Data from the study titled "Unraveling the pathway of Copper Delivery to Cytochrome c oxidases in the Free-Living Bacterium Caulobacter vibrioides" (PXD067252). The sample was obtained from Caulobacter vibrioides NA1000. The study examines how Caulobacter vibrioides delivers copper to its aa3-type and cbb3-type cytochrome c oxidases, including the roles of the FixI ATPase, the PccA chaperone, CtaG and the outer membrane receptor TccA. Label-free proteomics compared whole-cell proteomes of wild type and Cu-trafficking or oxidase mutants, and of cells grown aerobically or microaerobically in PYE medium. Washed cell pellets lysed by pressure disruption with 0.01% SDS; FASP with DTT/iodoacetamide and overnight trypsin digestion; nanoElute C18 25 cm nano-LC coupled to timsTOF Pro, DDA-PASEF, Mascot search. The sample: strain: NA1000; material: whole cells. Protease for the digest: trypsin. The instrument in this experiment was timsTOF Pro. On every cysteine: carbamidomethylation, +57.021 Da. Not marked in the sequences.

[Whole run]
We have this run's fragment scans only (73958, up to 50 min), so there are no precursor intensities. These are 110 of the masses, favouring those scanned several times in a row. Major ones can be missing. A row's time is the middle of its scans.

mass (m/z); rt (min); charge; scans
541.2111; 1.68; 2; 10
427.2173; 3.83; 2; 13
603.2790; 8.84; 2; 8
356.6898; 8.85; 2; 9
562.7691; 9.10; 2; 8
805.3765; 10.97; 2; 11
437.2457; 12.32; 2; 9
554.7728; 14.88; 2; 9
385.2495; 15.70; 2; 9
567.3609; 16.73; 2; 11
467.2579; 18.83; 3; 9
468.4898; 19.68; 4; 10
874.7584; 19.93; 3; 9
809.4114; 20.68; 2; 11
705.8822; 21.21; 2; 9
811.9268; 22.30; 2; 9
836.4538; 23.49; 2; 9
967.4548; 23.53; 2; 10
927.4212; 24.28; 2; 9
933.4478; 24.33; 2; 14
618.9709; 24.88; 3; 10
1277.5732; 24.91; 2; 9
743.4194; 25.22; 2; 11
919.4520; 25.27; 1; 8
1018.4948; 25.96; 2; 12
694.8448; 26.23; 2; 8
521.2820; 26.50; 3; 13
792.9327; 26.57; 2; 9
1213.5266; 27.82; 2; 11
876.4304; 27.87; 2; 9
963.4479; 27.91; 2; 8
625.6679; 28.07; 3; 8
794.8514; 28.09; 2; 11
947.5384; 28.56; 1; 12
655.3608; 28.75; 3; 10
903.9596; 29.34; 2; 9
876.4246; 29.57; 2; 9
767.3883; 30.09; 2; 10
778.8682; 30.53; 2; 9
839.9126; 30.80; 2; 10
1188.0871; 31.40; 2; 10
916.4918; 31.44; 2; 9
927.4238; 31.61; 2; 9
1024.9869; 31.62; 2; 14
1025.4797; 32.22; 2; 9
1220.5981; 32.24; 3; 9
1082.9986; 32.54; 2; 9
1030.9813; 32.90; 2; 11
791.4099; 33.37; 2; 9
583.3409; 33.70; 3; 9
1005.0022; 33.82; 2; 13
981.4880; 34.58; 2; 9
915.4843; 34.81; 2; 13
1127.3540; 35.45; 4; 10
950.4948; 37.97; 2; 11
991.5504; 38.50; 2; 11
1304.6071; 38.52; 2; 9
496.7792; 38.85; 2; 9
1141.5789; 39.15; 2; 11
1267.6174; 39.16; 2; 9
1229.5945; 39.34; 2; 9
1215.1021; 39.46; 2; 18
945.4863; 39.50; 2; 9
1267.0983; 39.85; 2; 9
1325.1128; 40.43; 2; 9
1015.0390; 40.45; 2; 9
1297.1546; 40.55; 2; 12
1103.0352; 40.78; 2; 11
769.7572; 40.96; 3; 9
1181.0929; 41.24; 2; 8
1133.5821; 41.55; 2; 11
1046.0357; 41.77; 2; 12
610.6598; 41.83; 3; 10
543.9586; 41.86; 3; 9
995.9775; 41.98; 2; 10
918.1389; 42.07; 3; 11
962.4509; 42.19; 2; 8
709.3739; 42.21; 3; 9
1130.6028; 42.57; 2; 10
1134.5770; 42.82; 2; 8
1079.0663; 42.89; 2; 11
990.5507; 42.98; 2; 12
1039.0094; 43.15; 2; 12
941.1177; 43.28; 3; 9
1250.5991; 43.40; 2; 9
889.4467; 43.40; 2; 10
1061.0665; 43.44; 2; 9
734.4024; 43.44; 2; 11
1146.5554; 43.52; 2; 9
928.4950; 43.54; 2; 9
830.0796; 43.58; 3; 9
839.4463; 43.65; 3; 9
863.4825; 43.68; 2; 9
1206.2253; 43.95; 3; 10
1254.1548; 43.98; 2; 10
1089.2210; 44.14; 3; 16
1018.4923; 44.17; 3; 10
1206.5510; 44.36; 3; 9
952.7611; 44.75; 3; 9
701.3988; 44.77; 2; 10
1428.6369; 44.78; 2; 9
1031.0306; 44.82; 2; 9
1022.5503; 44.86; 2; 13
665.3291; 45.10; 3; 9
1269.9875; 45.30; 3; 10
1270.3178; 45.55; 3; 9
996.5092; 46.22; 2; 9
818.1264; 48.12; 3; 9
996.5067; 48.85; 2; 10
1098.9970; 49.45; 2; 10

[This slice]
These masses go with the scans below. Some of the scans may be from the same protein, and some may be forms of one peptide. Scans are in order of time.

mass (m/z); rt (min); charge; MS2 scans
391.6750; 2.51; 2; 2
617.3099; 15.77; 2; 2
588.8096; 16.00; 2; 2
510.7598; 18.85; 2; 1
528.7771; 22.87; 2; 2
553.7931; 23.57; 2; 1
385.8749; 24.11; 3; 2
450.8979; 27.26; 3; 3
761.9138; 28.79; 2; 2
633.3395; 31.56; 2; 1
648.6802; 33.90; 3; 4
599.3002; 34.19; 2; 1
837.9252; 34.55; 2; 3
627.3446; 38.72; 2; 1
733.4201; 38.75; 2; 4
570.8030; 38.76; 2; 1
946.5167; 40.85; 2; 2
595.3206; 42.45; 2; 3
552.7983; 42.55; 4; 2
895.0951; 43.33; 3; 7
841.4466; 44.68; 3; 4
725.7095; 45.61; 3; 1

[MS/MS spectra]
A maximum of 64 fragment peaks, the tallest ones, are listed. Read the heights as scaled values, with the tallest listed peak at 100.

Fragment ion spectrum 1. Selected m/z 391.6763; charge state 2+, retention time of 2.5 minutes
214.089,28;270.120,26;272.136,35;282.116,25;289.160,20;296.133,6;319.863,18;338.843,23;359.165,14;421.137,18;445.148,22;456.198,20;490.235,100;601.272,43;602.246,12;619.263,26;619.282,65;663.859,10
Assignments:
y5	490.235
y6	619.282
y6-H2O	601.272
y2-NH3	272.136
y2	289.160
y3-NH3	359.165
y6-NH3	602.246
Potential peptides:
#1 YEGGSNR (prob. 95%)
From: HipB-family transcriptional regulator (CCNA_02755, A0A0H3CBD7)

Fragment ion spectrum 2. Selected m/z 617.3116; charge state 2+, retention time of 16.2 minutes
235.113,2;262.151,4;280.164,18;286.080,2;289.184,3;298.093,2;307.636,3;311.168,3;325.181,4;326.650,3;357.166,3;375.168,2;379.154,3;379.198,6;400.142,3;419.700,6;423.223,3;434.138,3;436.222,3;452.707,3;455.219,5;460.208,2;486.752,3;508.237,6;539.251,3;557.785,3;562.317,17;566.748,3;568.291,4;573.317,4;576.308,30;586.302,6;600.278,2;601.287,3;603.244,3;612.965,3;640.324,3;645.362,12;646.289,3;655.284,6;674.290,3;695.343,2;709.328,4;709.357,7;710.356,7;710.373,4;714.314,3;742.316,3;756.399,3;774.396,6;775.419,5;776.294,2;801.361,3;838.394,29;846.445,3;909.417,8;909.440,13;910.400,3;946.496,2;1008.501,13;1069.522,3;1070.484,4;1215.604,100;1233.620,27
Assignments:
y8	838.394
y6	562.317
y10	1008.501
y9	909.440
y7	709.357
b5-NH3	508.237
y8-CH4SO	774.396
y8^2	419.700
b4-NH3	379.198
y9^2	455.219
b11-NH3	1070.484
b3	325.181
y9-CH4SO^2	423.223
y3	289.184
Potential peptides:
#1 QPVAEM[+15.9949]SSVAAK (prob. 99%)
From: SalR-family ligand-binding transcriptional regulator (CCNA_02401, A0A0H3CAD0)

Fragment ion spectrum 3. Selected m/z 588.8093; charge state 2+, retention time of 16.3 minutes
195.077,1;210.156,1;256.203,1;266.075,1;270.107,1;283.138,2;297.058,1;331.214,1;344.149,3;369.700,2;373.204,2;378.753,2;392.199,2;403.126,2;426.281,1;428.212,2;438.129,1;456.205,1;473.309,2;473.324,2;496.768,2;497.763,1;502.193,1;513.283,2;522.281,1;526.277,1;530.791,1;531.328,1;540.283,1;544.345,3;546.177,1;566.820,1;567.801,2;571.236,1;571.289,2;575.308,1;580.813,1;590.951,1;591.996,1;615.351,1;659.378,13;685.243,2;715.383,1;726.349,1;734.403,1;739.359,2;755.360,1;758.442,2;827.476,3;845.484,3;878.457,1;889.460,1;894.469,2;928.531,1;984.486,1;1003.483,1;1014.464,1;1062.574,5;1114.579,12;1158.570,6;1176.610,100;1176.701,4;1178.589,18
Assignments:
y9	1062.574
y7	894.469
b3	283.138
b2-NH3	195.077
y2	331.214
y4	531.328
b9-H2O	984.486
Potential peptides:
#1 NPAYAETVRR (prob. 90%)
From: Glutathione hydrolase proenzyme (CCNA_00565, A0A0H3C5S0)

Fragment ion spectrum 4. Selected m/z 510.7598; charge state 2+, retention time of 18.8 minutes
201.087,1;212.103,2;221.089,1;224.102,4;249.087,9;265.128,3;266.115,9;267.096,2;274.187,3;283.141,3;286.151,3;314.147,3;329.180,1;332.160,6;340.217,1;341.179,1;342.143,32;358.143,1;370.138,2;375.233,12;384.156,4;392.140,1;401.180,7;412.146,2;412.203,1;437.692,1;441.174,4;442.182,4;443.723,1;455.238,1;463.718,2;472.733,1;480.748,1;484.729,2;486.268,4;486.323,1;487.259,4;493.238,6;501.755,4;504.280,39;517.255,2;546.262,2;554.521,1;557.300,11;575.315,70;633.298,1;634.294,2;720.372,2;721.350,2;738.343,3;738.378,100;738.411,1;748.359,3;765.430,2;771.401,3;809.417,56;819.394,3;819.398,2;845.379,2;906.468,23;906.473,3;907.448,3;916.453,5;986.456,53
Against scan 3, the neutral mass is about 156.10 Da lighter. Recurring here: that scan's b3. Moved by the same mass: scan 3's y4 to 375.233 (y3 here), y7 to 738.378 (y6 here), y9 to 906.468 (y8 here).
Assignments:
y6	738.378
y5	575.315
y7	809.417
y4	504.280
y8	906.468
y3	375.233
y5-H2O	557.300
b3-NH3	266.115
internal PAY	332.160
precursor-H2O^2	501.755
y4-H2O	486.268
b3	283.141
b3-H2O	265.128
y2	274.187
y6-NH3	721.350
y6-H2O	720.372
b2	212.103
internal AE	201.087
Potential peptides:
#1 NPAYAETVR (prob. 99%)
From: Glutathione hydrolase proenzyme (CCNA_00565, A0A0H3C5S0)

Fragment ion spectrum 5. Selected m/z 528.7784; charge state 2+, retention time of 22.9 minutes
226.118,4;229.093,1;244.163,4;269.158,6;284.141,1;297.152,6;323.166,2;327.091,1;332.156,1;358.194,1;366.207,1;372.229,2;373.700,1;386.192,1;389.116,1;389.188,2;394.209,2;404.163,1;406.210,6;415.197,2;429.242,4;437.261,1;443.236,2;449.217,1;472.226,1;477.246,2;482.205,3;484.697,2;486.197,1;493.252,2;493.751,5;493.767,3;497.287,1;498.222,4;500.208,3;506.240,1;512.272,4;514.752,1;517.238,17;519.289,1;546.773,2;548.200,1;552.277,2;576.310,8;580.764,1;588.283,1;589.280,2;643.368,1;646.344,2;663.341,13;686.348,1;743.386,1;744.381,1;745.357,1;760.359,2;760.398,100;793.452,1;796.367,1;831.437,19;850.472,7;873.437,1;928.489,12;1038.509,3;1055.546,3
Assignments:
y7	760.398
y8	831.437
internal PSFGQ	517.238
y6	663.341
y9	928.489
y5	576.310
a4	269.158
b4	297.152
b3	226.118
y4	429.242
y2	244.163
b5	394.209
y10^2	493.252
y6-H2O^2	323.166
y3	372.229
b9-NH3	796.367
y7-NH3	743.386
Potential peptides:
#1 AGPAPSFGQPK (prob. 99%)
From: Glutathione hydrolase proenzyme (CCNA_00565, A0A0H3C5S0)

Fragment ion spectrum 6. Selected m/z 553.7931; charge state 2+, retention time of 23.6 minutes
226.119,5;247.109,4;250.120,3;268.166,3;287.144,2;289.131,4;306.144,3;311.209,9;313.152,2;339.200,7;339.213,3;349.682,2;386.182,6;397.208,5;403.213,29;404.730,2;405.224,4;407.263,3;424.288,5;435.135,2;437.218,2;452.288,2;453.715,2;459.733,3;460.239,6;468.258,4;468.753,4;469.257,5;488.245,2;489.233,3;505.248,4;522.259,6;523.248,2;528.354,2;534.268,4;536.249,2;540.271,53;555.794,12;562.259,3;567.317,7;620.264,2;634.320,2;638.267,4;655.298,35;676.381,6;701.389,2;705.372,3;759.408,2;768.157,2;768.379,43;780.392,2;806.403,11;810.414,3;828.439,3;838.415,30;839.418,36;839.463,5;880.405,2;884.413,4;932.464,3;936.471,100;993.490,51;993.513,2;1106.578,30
Assignments:
y8	936.471
y4	540.271
y9	993.490
y6	768.379
y7	839.418
y5	655.298
precursor	1106.578
y3	403.213
a4	311.209
b6	567.317
b4	339.200
y4-H2O	522.259
y3-NH3	386.182
internal GPA	226.119
internal PAID	397.208
internal PAIDH	534.268
y5-NH3	638.267
y2-NH3	289.131
b3	268.166
b9	932.464
y8-H2O^2	459.733
y9-H2O^2	488.245
internal AIDH	437.218
y4-NH3	523.248
b5	452.288
Potential peptides:
#1 LGPAIDHPMR (prob. 99%)
From: Glutathione S-transferase (CCNA_00260, A0A0H3C456)

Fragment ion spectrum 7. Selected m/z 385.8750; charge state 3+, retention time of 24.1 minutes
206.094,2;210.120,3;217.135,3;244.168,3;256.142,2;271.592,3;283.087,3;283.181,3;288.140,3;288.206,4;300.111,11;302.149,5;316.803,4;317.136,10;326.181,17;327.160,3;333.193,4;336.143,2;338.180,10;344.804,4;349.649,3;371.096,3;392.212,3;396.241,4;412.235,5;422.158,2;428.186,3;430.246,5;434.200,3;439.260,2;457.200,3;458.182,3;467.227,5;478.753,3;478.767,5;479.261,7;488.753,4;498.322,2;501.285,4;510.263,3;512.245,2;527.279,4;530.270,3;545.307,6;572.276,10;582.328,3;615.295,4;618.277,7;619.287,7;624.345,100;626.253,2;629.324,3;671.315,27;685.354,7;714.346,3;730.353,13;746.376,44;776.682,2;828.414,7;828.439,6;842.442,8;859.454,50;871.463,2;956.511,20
Assignments:
y6	859.454
y5	746.376
y7	956.511
y6-NH3	842.442
y3-H2O	412.235
y7^2	478.767
y3	430.246
internal PLCR	527.279
y2	333.193
Potential peptides:
#1 AGAPLCRPWK (prob. 99%)
From: Glutathione hydrolase proenzyme (CCNA_00565, A0A0H3C5S0)

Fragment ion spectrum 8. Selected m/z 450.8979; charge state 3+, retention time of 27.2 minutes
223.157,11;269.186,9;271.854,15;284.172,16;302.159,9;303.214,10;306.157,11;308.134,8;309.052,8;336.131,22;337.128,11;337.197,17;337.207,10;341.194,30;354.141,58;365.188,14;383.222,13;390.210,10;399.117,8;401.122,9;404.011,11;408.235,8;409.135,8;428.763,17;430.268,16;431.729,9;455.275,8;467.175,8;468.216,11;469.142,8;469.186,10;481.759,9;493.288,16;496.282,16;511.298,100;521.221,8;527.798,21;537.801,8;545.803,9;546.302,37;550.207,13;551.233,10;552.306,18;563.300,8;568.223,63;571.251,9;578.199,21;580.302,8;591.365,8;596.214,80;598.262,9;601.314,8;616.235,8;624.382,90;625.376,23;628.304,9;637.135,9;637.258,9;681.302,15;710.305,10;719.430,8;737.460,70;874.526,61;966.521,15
Assignments:
y5	511.298
y6	624.382
b5-H2O	596.214
y7	737.460
y8	874.526
internal TDH	354.141
y3	341.194
internal TDH-H2O	336.131
y2	284.172
y10^2	545.803
Potential peptides:
#1 EMTDHLIGLGHK (prob. 99%)
From: SalR-family ligand-binding transcriptional regulator (CCNA_02401, A0A0H3CAD0)

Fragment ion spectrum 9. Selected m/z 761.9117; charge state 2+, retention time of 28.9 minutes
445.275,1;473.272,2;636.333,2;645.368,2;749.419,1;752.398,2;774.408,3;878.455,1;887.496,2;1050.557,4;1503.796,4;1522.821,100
Assignments:
precursor	1522.821
y9	1050.557
y7	774.408
y6	645.368
y8	887.496
b5	473.272
b6	636.333
a5	445.275
b7	749.419
b8	878.455
Potential peptides:
#1 KGSTVYIEGALQTR (prob. 90%)
From: Single-stranded DNA-binding protein (ssb, Q9A894)

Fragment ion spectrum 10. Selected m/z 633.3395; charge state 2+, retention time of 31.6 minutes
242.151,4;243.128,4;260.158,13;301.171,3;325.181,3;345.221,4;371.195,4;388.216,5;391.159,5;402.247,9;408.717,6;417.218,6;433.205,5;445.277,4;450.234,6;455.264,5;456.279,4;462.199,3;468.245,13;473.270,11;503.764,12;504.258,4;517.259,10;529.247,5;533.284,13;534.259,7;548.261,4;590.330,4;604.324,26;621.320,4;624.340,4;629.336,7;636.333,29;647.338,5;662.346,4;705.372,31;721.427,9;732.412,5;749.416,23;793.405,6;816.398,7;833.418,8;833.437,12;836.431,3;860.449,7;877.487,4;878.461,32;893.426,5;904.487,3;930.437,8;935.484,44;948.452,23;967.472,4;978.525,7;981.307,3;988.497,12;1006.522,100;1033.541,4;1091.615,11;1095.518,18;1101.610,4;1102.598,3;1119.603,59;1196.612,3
Compared with scan 9, this peptide measures about 257.14 Da lighter. Shared peaks include scan 9's b5, b6, b7 and b8. Shifted by that mass: scan 9's y6 to 388.216 (y4 here), y7 to 517.259 (y5 here), y9 to 793.405 (y7 here).
Assignments:
b10	1006.522
b11	1119.603
b9	935.484
b8	878.461
b6	636.333
b7	749.416
y2	260.158
b9^2	468.245
b10-H2O	988.497
b10^2	503.764
b5	473.270
y5	517.259
a7	721.427
a10	978.525
b8-H2O	860.449
y7	793.405
b5-H2O	455.264
y4	388.216
y2-H2O	242.151
precursor-H2O^2	624.340
a5	445.277
y4-NH3	371.195
Potential peptides:
#1 KGSTVYIEGALQ (prob. 99%)
From: Single-stranded DNA-binding protein (ssb, Q9A894)

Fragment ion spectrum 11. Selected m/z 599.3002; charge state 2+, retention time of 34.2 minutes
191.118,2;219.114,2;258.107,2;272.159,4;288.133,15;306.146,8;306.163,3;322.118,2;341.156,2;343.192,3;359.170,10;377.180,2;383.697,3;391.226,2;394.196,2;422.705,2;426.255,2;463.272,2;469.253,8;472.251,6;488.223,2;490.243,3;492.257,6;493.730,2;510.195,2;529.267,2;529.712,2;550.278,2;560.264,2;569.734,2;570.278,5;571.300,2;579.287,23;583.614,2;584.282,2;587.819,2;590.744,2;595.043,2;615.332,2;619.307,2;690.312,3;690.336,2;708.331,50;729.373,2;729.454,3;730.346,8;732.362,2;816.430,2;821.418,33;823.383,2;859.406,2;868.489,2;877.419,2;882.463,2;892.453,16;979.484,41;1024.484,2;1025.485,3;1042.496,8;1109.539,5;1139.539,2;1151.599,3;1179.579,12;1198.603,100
Assignments:
y6	708.331
y9	979.484
y7	821.418
y5	579.287
b9	892.453
b3-H2O	288.133
b4-H2O	359.170
b3	306.146
y4	492.257
b5-H2O	472.251
y10-NH3	1109.539
internal SAI	272.159
y6-H2O	690.312
y9^2	490.243
y2	306.163
a2	191.118
b4	377.180
b6	619.307
b2	219.114
Potential peptides:
#1 AFSAIESVSMR (prob. 99%)
From: HipB-family transcriptional regulator (CCNA_02755, A0A0H3CBD7)
Probable co-eluting peptide: RPTPYDFFR, 2+, precursor 599.80. Ions: y3 469.253, y4 584.282, b6 730.346, b7 877.419, b8 1024.484, y8 1042.496

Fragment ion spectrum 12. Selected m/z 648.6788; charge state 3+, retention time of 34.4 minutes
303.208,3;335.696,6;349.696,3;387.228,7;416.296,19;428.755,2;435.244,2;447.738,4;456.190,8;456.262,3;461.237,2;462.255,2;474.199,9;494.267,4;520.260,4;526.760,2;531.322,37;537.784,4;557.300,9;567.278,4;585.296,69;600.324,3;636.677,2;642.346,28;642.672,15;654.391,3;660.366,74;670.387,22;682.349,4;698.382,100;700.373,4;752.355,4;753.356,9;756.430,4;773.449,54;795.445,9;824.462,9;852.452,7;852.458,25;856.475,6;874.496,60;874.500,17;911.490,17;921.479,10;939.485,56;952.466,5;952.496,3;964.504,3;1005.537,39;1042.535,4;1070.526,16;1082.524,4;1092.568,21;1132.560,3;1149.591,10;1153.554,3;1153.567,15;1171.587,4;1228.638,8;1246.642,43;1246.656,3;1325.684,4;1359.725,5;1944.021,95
Assignments:
b6	698.382
precursor	1944.021
y5	660.366
b5	585.296
b9	939.485
y6	773.449
y11	1246.642
y8	1005.537
y4	531.322
b8	852.458
a6	670.387
y9	1092.568
y3	416.296
a9	911.490
y7	874.500
b10	1070.526
b11-H2O	1153.567
precursor-H2O^3	642.672
y10	1149.591
b9-H2O	921.479
a8	824.462
a5	557.300
internal PGSMT	474.199
y11-H2O	1228.638
y6^2	387.228
y12	1359.725
a10	1042.535
y6-NH3	756.430
y8-H2O^2	494.267
y9-H2O^2	537.784
b6^2	349.696
y10-NH3	1132.560
b10-H2O^2	526.760
b9-H2O^2	461.237
Potential peptides:
#1 LREGELPGSMTLEDLKR (prob. 99%)
From: Glutathione hydrolase proenzyme (CCNA_00565, A0A0H3C5S0)

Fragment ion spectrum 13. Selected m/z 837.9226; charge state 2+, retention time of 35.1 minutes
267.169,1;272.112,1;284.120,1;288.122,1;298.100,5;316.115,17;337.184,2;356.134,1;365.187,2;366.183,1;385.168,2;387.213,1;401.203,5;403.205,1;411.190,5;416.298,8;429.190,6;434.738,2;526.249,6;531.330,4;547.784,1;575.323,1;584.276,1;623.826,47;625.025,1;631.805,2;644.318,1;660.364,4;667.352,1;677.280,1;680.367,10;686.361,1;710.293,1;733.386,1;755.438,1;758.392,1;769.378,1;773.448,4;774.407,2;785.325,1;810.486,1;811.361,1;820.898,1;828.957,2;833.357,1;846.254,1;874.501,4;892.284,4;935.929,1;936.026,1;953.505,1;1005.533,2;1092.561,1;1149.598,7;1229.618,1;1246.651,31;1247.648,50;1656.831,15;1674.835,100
Relative to scan 12, the neutral mass is about 269.18 Da lighter. Recurring here: scan 12's y4, y5, y6, y7, y8, y9, y10 and y11. Moved by the same mass: that scan's b5 to 316.115 (b3 here), b6 to 429.190 (b4 here).
Assignments:
precursor	1674.835
y11^2	623.826
y11	1246.651
b3	316.115
y12^2	680.367
y3	416.298
y10	1149.598
b4	429.190
b5	526.249
b3-H2O	298.100
b4-H2O	411.190
a4	401.203
y6	773.448
y5	660.364
y4	531.330
y7	874.501
y8	1005.533
y9	1092.561
a3	288.122
y11-NH3	1229.618
y6-H2O	755.438
Potential peptides:
#1 EGELPGSMTLEDLKR (prob. 99%)
From: Glutathione hydrolase proenzyme (CCNA_00565, A0A0H3C5S0)

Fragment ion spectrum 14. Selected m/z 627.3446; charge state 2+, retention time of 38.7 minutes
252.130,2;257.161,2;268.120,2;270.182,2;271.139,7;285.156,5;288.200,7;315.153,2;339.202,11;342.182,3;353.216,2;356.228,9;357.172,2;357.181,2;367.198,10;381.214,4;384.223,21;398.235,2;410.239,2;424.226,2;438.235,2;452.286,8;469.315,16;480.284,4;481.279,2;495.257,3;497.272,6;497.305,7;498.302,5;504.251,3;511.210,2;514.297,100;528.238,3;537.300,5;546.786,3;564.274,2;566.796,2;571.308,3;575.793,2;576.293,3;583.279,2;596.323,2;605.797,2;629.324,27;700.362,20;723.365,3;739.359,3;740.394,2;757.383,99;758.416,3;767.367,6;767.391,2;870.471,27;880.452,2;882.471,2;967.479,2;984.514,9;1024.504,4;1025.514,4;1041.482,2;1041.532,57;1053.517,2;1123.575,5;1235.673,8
Assignments:
y4	514.297
y7	757.383
y10	1041.532
y8	870.471
y5	629.324
b4	384.223
y6	700.362
a5	469.315
b4-NH3	367.198
y9	984.514
a4	356.228
b5	497.305
y2	288.200
internal VGN	271.139
y4-NH3	497.272
y11-NH3	1123.575
internal GNL	285.156
b6-NH3	537.300
y10-NH3 M+1	1025.514
y10-NH3	1024.504
b5-NH3	480.284
b8-NH3	723.365
b3	270.182
b8	740.394
y9-NH3	967.479
Potential peptides:
#1 LVGNLGADPEIR (prob. 99%)
From: Single-stranded DNA-binding protein (ssb, Q9A894)

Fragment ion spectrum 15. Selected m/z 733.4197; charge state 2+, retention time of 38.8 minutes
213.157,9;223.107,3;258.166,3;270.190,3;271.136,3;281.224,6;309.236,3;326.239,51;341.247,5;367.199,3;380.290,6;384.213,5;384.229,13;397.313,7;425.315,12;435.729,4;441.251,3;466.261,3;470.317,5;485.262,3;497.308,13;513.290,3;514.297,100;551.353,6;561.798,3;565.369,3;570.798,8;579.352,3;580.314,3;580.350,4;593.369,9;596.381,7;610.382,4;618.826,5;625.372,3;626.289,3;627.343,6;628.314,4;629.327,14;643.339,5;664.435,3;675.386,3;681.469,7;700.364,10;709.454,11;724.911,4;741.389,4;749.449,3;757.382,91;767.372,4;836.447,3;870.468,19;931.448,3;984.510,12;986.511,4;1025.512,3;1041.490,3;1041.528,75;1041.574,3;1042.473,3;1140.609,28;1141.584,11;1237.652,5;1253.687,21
Against scan 14, this peptide measures about 212.15 Da heavier. Shared peaks include scan 14's y4, y5, y6, y7, y8, y9 and y10. Moved by the same mass: that scan's b4 to 596.381 (b6 here), b5 to 709.454 (b7 here).
Assignments:
y4	514.297
y7	757.382
y10	1041.528
b3	326.239
y11	1140.609
y12	1253.687
y8	870.468
y5	629.327
b4	425.315
y9	984.510
b7	709.454
y6	700.364
b2	213.157
y11^2	570.798
a7	681.469
a4	397.313
b6	596.381
y12^2	627.343
y12-NH3^2	618.826
precursor-NH3^2	724.911
y8^2	435.729
y13-NH3^2	675.386
b6-NH3	579.352
y11-H2O^2	561.798
b8-NH3	749.449
y2-H2O	270.190
Potential peptides:
#1 VILVGNLGADPEIR (prob. 99%)
From: Single-stranded DNA-binding protein (ssb, Q9A894)

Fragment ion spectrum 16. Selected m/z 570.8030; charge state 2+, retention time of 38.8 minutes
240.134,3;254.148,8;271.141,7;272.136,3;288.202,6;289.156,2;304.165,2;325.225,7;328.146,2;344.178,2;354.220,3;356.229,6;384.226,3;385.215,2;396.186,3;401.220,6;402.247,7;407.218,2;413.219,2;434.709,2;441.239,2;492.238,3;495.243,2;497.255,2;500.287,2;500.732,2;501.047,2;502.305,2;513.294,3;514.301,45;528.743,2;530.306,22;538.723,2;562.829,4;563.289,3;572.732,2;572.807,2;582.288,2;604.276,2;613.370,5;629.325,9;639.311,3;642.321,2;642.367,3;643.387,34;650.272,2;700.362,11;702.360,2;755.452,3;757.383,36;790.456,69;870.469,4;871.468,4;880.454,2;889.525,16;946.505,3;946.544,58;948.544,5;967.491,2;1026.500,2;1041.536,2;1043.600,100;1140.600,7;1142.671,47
Compared with scan 14, the neutral mass is about 113.08 Da lighter. The peaks in common include that scan's y2, y4, y5, y6, y7, y8 and y10. Moved by the same mass: that scan's b4 to 271.141 (b3 here), b5 to 384.226 (b4 here).
Assignments:
y4	514.301
y7	757.383
y6	700.362
y5	629.325
precursor	1140.600
b3	271.141
y2	288.202
a4	356.229
y8 M+1	871.468
y8	870.469
b4	384.226
y10	1041.536
b5	441.239
y9-NH3	967.491
Potential peptides:
#1 VGNLGADPEIR (prob. 99%)
From: Single-stranded DNA-binding protein (ssb, Q9A894)

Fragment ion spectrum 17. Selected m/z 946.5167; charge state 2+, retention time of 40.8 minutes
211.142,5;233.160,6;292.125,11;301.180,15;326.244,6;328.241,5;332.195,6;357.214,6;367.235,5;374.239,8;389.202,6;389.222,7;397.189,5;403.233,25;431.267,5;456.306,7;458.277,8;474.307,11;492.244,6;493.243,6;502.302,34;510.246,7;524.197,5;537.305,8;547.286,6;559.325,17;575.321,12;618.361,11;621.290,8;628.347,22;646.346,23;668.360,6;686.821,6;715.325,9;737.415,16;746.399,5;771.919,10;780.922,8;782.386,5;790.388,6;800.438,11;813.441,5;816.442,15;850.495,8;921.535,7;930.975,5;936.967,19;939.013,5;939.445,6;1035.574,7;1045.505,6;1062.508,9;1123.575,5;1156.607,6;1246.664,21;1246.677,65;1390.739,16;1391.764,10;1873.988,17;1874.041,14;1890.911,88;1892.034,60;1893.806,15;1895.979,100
Assignments:
y12	1246.677
precursor	1892.034
b5	502.302
b4	403.233
b7	646.346
b7-H2O	628.347
b6	559.325
y6	737.415
y14	1390.739
y17^2	816.442
y11^2	575.321
a5	474.307
a7	618.361
b9	800.438
y16-H2O^2	771.919
y7	850.495
y4	537.305
y16^2	780.922
y3	374.239
y9	1035.574
y8	921.535
b3	332.195
a2	233.160
y3-NH3	357.214
Potential peptides:
#1 FLAAVGSPGGNAILSYNLK (prob. 99%)
From: Glutathione hydrolase proenzyme (CCNA_00565, A0A0H3C5S0)

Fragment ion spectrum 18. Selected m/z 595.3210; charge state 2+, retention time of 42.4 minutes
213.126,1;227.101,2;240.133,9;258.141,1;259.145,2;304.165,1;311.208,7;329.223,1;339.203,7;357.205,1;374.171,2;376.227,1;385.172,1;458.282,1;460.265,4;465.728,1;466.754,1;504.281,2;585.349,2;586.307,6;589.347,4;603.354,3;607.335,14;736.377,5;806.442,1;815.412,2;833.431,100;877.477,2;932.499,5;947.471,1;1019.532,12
Assignments:
y6	833.431
y4	607.335
y8	1019.532
b3-H2O	240.133
b4-H2O	339.203
y5	736.377
y7	932.499
y3	460.265
y6-H2O	815.412
internal PEF	374.171
internal PE	227.101
b3	258.141
y7^2	466.754
Potential peptides:
#1 GLSVPEFWVR (prob. 99%)
From: SalR-family ligand-binding transcriptional regulator (CCNA_02401, A0A0H3CAD0)

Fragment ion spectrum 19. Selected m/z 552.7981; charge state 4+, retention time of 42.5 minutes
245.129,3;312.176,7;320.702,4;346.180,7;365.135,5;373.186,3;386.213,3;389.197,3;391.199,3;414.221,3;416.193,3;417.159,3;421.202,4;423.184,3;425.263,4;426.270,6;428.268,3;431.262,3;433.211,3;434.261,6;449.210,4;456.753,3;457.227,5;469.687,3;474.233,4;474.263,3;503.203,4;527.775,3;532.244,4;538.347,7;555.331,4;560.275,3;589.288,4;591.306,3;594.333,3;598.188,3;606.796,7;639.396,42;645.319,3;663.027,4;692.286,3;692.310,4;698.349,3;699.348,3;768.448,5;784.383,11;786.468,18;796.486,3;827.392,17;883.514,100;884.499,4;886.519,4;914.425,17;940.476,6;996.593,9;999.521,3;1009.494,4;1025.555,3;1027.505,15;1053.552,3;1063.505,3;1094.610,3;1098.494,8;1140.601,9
Assignments:
y7	883.514
y5	639.396
y6	786.468
y8	996.593
b12^2	606.796
y4	538.347
y2	312.176
b18-NH3^2	940.476
y6-H2O	768.448
internal VDEL	457.227
y3	425.263
b6	503.203
internal STER	474.233
internal PF	245.129
Potential peptides:
#1 GGASTERPVDELLPFTLIHR (prob. 90%)
From: SalR-family ligand-binding transcriptional regulator (CCNA_02401, A0A0H3CAD0)

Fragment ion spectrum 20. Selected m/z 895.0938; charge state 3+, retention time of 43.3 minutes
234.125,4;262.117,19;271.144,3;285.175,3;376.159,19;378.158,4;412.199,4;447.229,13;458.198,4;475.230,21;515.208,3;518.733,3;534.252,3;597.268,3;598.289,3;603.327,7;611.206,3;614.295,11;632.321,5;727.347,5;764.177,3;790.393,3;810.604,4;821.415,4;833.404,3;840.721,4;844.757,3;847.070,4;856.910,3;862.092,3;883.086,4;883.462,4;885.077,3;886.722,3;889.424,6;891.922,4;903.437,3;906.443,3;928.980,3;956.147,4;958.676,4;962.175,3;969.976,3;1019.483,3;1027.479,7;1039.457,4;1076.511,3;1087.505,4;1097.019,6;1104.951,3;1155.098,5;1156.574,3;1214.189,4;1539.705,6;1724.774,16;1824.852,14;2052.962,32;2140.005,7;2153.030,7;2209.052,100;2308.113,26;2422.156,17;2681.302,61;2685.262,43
Assignments: -
Potential peptides: not identified
A peptide near this m/z would explain some peaks: FNNVGVNLVWSHLDDVVDDNPASR, 3+, precursor 894.77. Ions: b2 262.117, b3 376.159, b4 475.230, y10 1087.505, y14 1539.705, y16 1824.852

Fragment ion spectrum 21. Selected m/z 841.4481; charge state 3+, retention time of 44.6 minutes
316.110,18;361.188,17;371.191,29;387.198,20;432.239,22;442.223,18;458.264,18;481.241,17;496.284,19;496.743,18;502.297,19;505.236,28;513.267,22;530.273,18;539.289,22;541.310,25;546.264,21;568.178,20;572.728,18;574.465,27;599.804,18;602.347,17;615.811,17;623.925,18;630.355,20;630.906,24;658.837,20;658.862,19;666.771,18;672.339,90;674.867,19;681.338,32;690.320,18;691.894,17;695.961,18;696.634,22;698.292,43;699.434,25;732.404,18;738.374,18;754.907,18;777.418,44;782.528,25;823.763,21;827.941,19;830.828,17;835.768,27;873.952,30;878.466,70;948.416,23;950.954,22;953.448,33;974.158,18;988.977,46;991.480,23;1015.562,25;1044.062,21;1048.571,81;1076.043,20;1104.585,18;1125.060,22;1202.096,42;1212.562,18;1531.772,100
Assignments:
b15	1531.772
b13-H2O^2	672.339
y9	1048.571
y7	878.466
y6	777.418
b13^2	681.338
internal ALAD	371.191
internal TFQQ	505.236
precursor-NH3^3	835.768
b9	991.480
y5	630.355
y4	502.297
y8^2	496.284
Potential peptides:
#1 KDLGYSQQALADALGLTFQQVQK (prob. 90%)
From: HipB-family transcriptional regulator (CCNA_02755, A0A0H3CBD7)

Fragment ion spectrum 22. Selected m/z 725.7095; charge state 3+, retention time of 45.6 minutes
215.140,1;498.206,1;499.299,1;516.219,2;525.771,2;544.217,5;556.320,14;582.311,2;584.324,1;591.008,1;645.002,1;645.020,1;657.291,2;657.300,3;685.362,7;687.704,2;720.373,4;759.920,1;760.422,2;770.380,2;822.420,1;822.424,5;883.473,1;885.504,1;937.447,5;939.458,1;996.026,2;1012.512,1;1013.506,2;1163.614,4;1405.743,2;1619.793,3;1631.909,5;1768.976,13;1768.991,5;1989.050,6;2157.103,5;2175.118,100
Assignments:
precursor	2175.118
y5	556.320
y15	1768.976
y6	685.362
y17	1989.050
y8	937.447
y14	1631.909
b5	544.217
y10	1163.614
b14	1619.793
b6	657.300
y12	1405.743
b7	770.380
y10^2	582.311
y9^2	525.771
y13^2 M+1	760.422
a5	516.219
y4	499.299
b9	1012.512
y13^2	759.920
b8	883.473
y7	822.420
Potential peptides:
#1 DAGYHLLIELIDHEGPQVR (prob. 99%)
From: SalR-family ligand-binding transcriptional regulator (CCNA_02401, A0A0H3CAD0)

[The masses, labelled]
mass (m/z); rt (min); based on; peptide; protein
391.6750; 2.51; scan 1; YEGGSNR; HipB-family transcriptional regulator (A0A0H3CBD7)
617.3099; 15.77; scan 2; QPVAEM[+15.9949]SSVAAK; SalR-family ligand-binding transcriptional regulator (A0A0H3CAD0)
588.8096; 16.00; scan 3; NPAYAETVRR; Glutathione hydrolase proenzyme (A0A0H3C5S0)
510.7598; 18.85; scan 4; NPAYAETVR; Glutathione hydrolase proenzyme (A0A0H3C5S0)
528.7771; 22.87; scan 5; AGPAPSFGQPK; Glutathione hydrolase proenzyme (A0A0H3C5S0)
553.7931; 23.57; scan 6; LGPAIDHPMR; Glutathione S-transferase (A0A0H3C456)
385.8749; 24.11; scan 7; AGAPLCRPWK; Glutathione hydrolase proenzyme (A0A0H3C5S0)
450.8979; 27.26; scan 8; EMTDHLIGLGHK; SalR-family ligand-binding transcriptional regulator (A0A0H3CAD0)
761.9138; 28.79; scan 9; KGSTVYIEGALQTR; ssb
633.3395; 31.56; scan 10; KGSTVYIEGALQ; ssb
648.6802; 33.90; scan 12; LREGELPGSMTLEDLKR; Glutathione hydrolase proenzyme (A0A0H3C5S0)
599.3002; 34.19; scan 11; AFSAIESVSMR; HipB-family transcriptional regulator (A0A0H3CBD7)
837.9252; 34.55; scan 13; EGELPGSMTLEDLKR; Glutathione hydrolase proenzyme (A0A0H3C5S0)
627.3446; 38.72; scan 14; LVGNLGADPEIR; ssb
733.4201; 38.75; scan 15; VILVGNLGADPEIR; ssb
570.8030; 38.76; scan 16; VGNLGADPEIR; ssb
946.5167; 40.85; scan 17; FLAAVGSPGGNAILSYNLK; Glutathione hydrolase proenzyme (A0A0H3C5S0)
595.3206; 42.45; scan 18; GLSVPEFWVR; SalR-family ligand-binding transcriptional regulator (A0A0H3CAD0)
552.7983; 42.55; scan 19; GGASTERPVDELLPFTLIHR; SalR-family ligand-binding transcriptional regulator (A0A0H3CAD0)
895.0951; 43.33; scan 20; no label; -
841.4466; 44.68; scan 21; KDLGYSQQALADALGLTFQQVQK; HipB-family transcriptional regulator (A0A0H3CBD7)
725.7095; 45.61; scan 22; DAGYHLLIELIDHEGPQVR; SalR-family ligand-binding transcriptional regulator (A0A0H3CAD0)

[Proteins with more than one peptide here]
- Scans 1, 11 and 21: 3 peptides of HipB-family transcriptional regulator (CCNA_02755, A0A0H3CBD7). These scans cover residues 23-52 and 108-118 of its 132 residues.
- Scans 2, 8, 18, 19 and 22: 5 peptides of SalR-family ligand-binding transcriptional regulator (CCNA_02401, A0A0H3CAD0). These scans cover residues 99-117, 180-191, 220-229, 304-315 and 323-342 of its 350 residues.
- Scans 3, 4, 5, 7, 12, 13 and 17: 7 peptides of Glutathione hydrolase proenzyme (CCNA_00565, A0A0H3C5S0). These scans cover residues 223-232, 254-270, 275-284, 371-381 and 476-494 of its 580 residues.
- Scans 9, 10, 14, 15 and 16: 5 peptides of Single-stranded DNA-binding protein (ssb, Q9A894). These scans cover residues 8-21 and 74-87 of its 167 residues.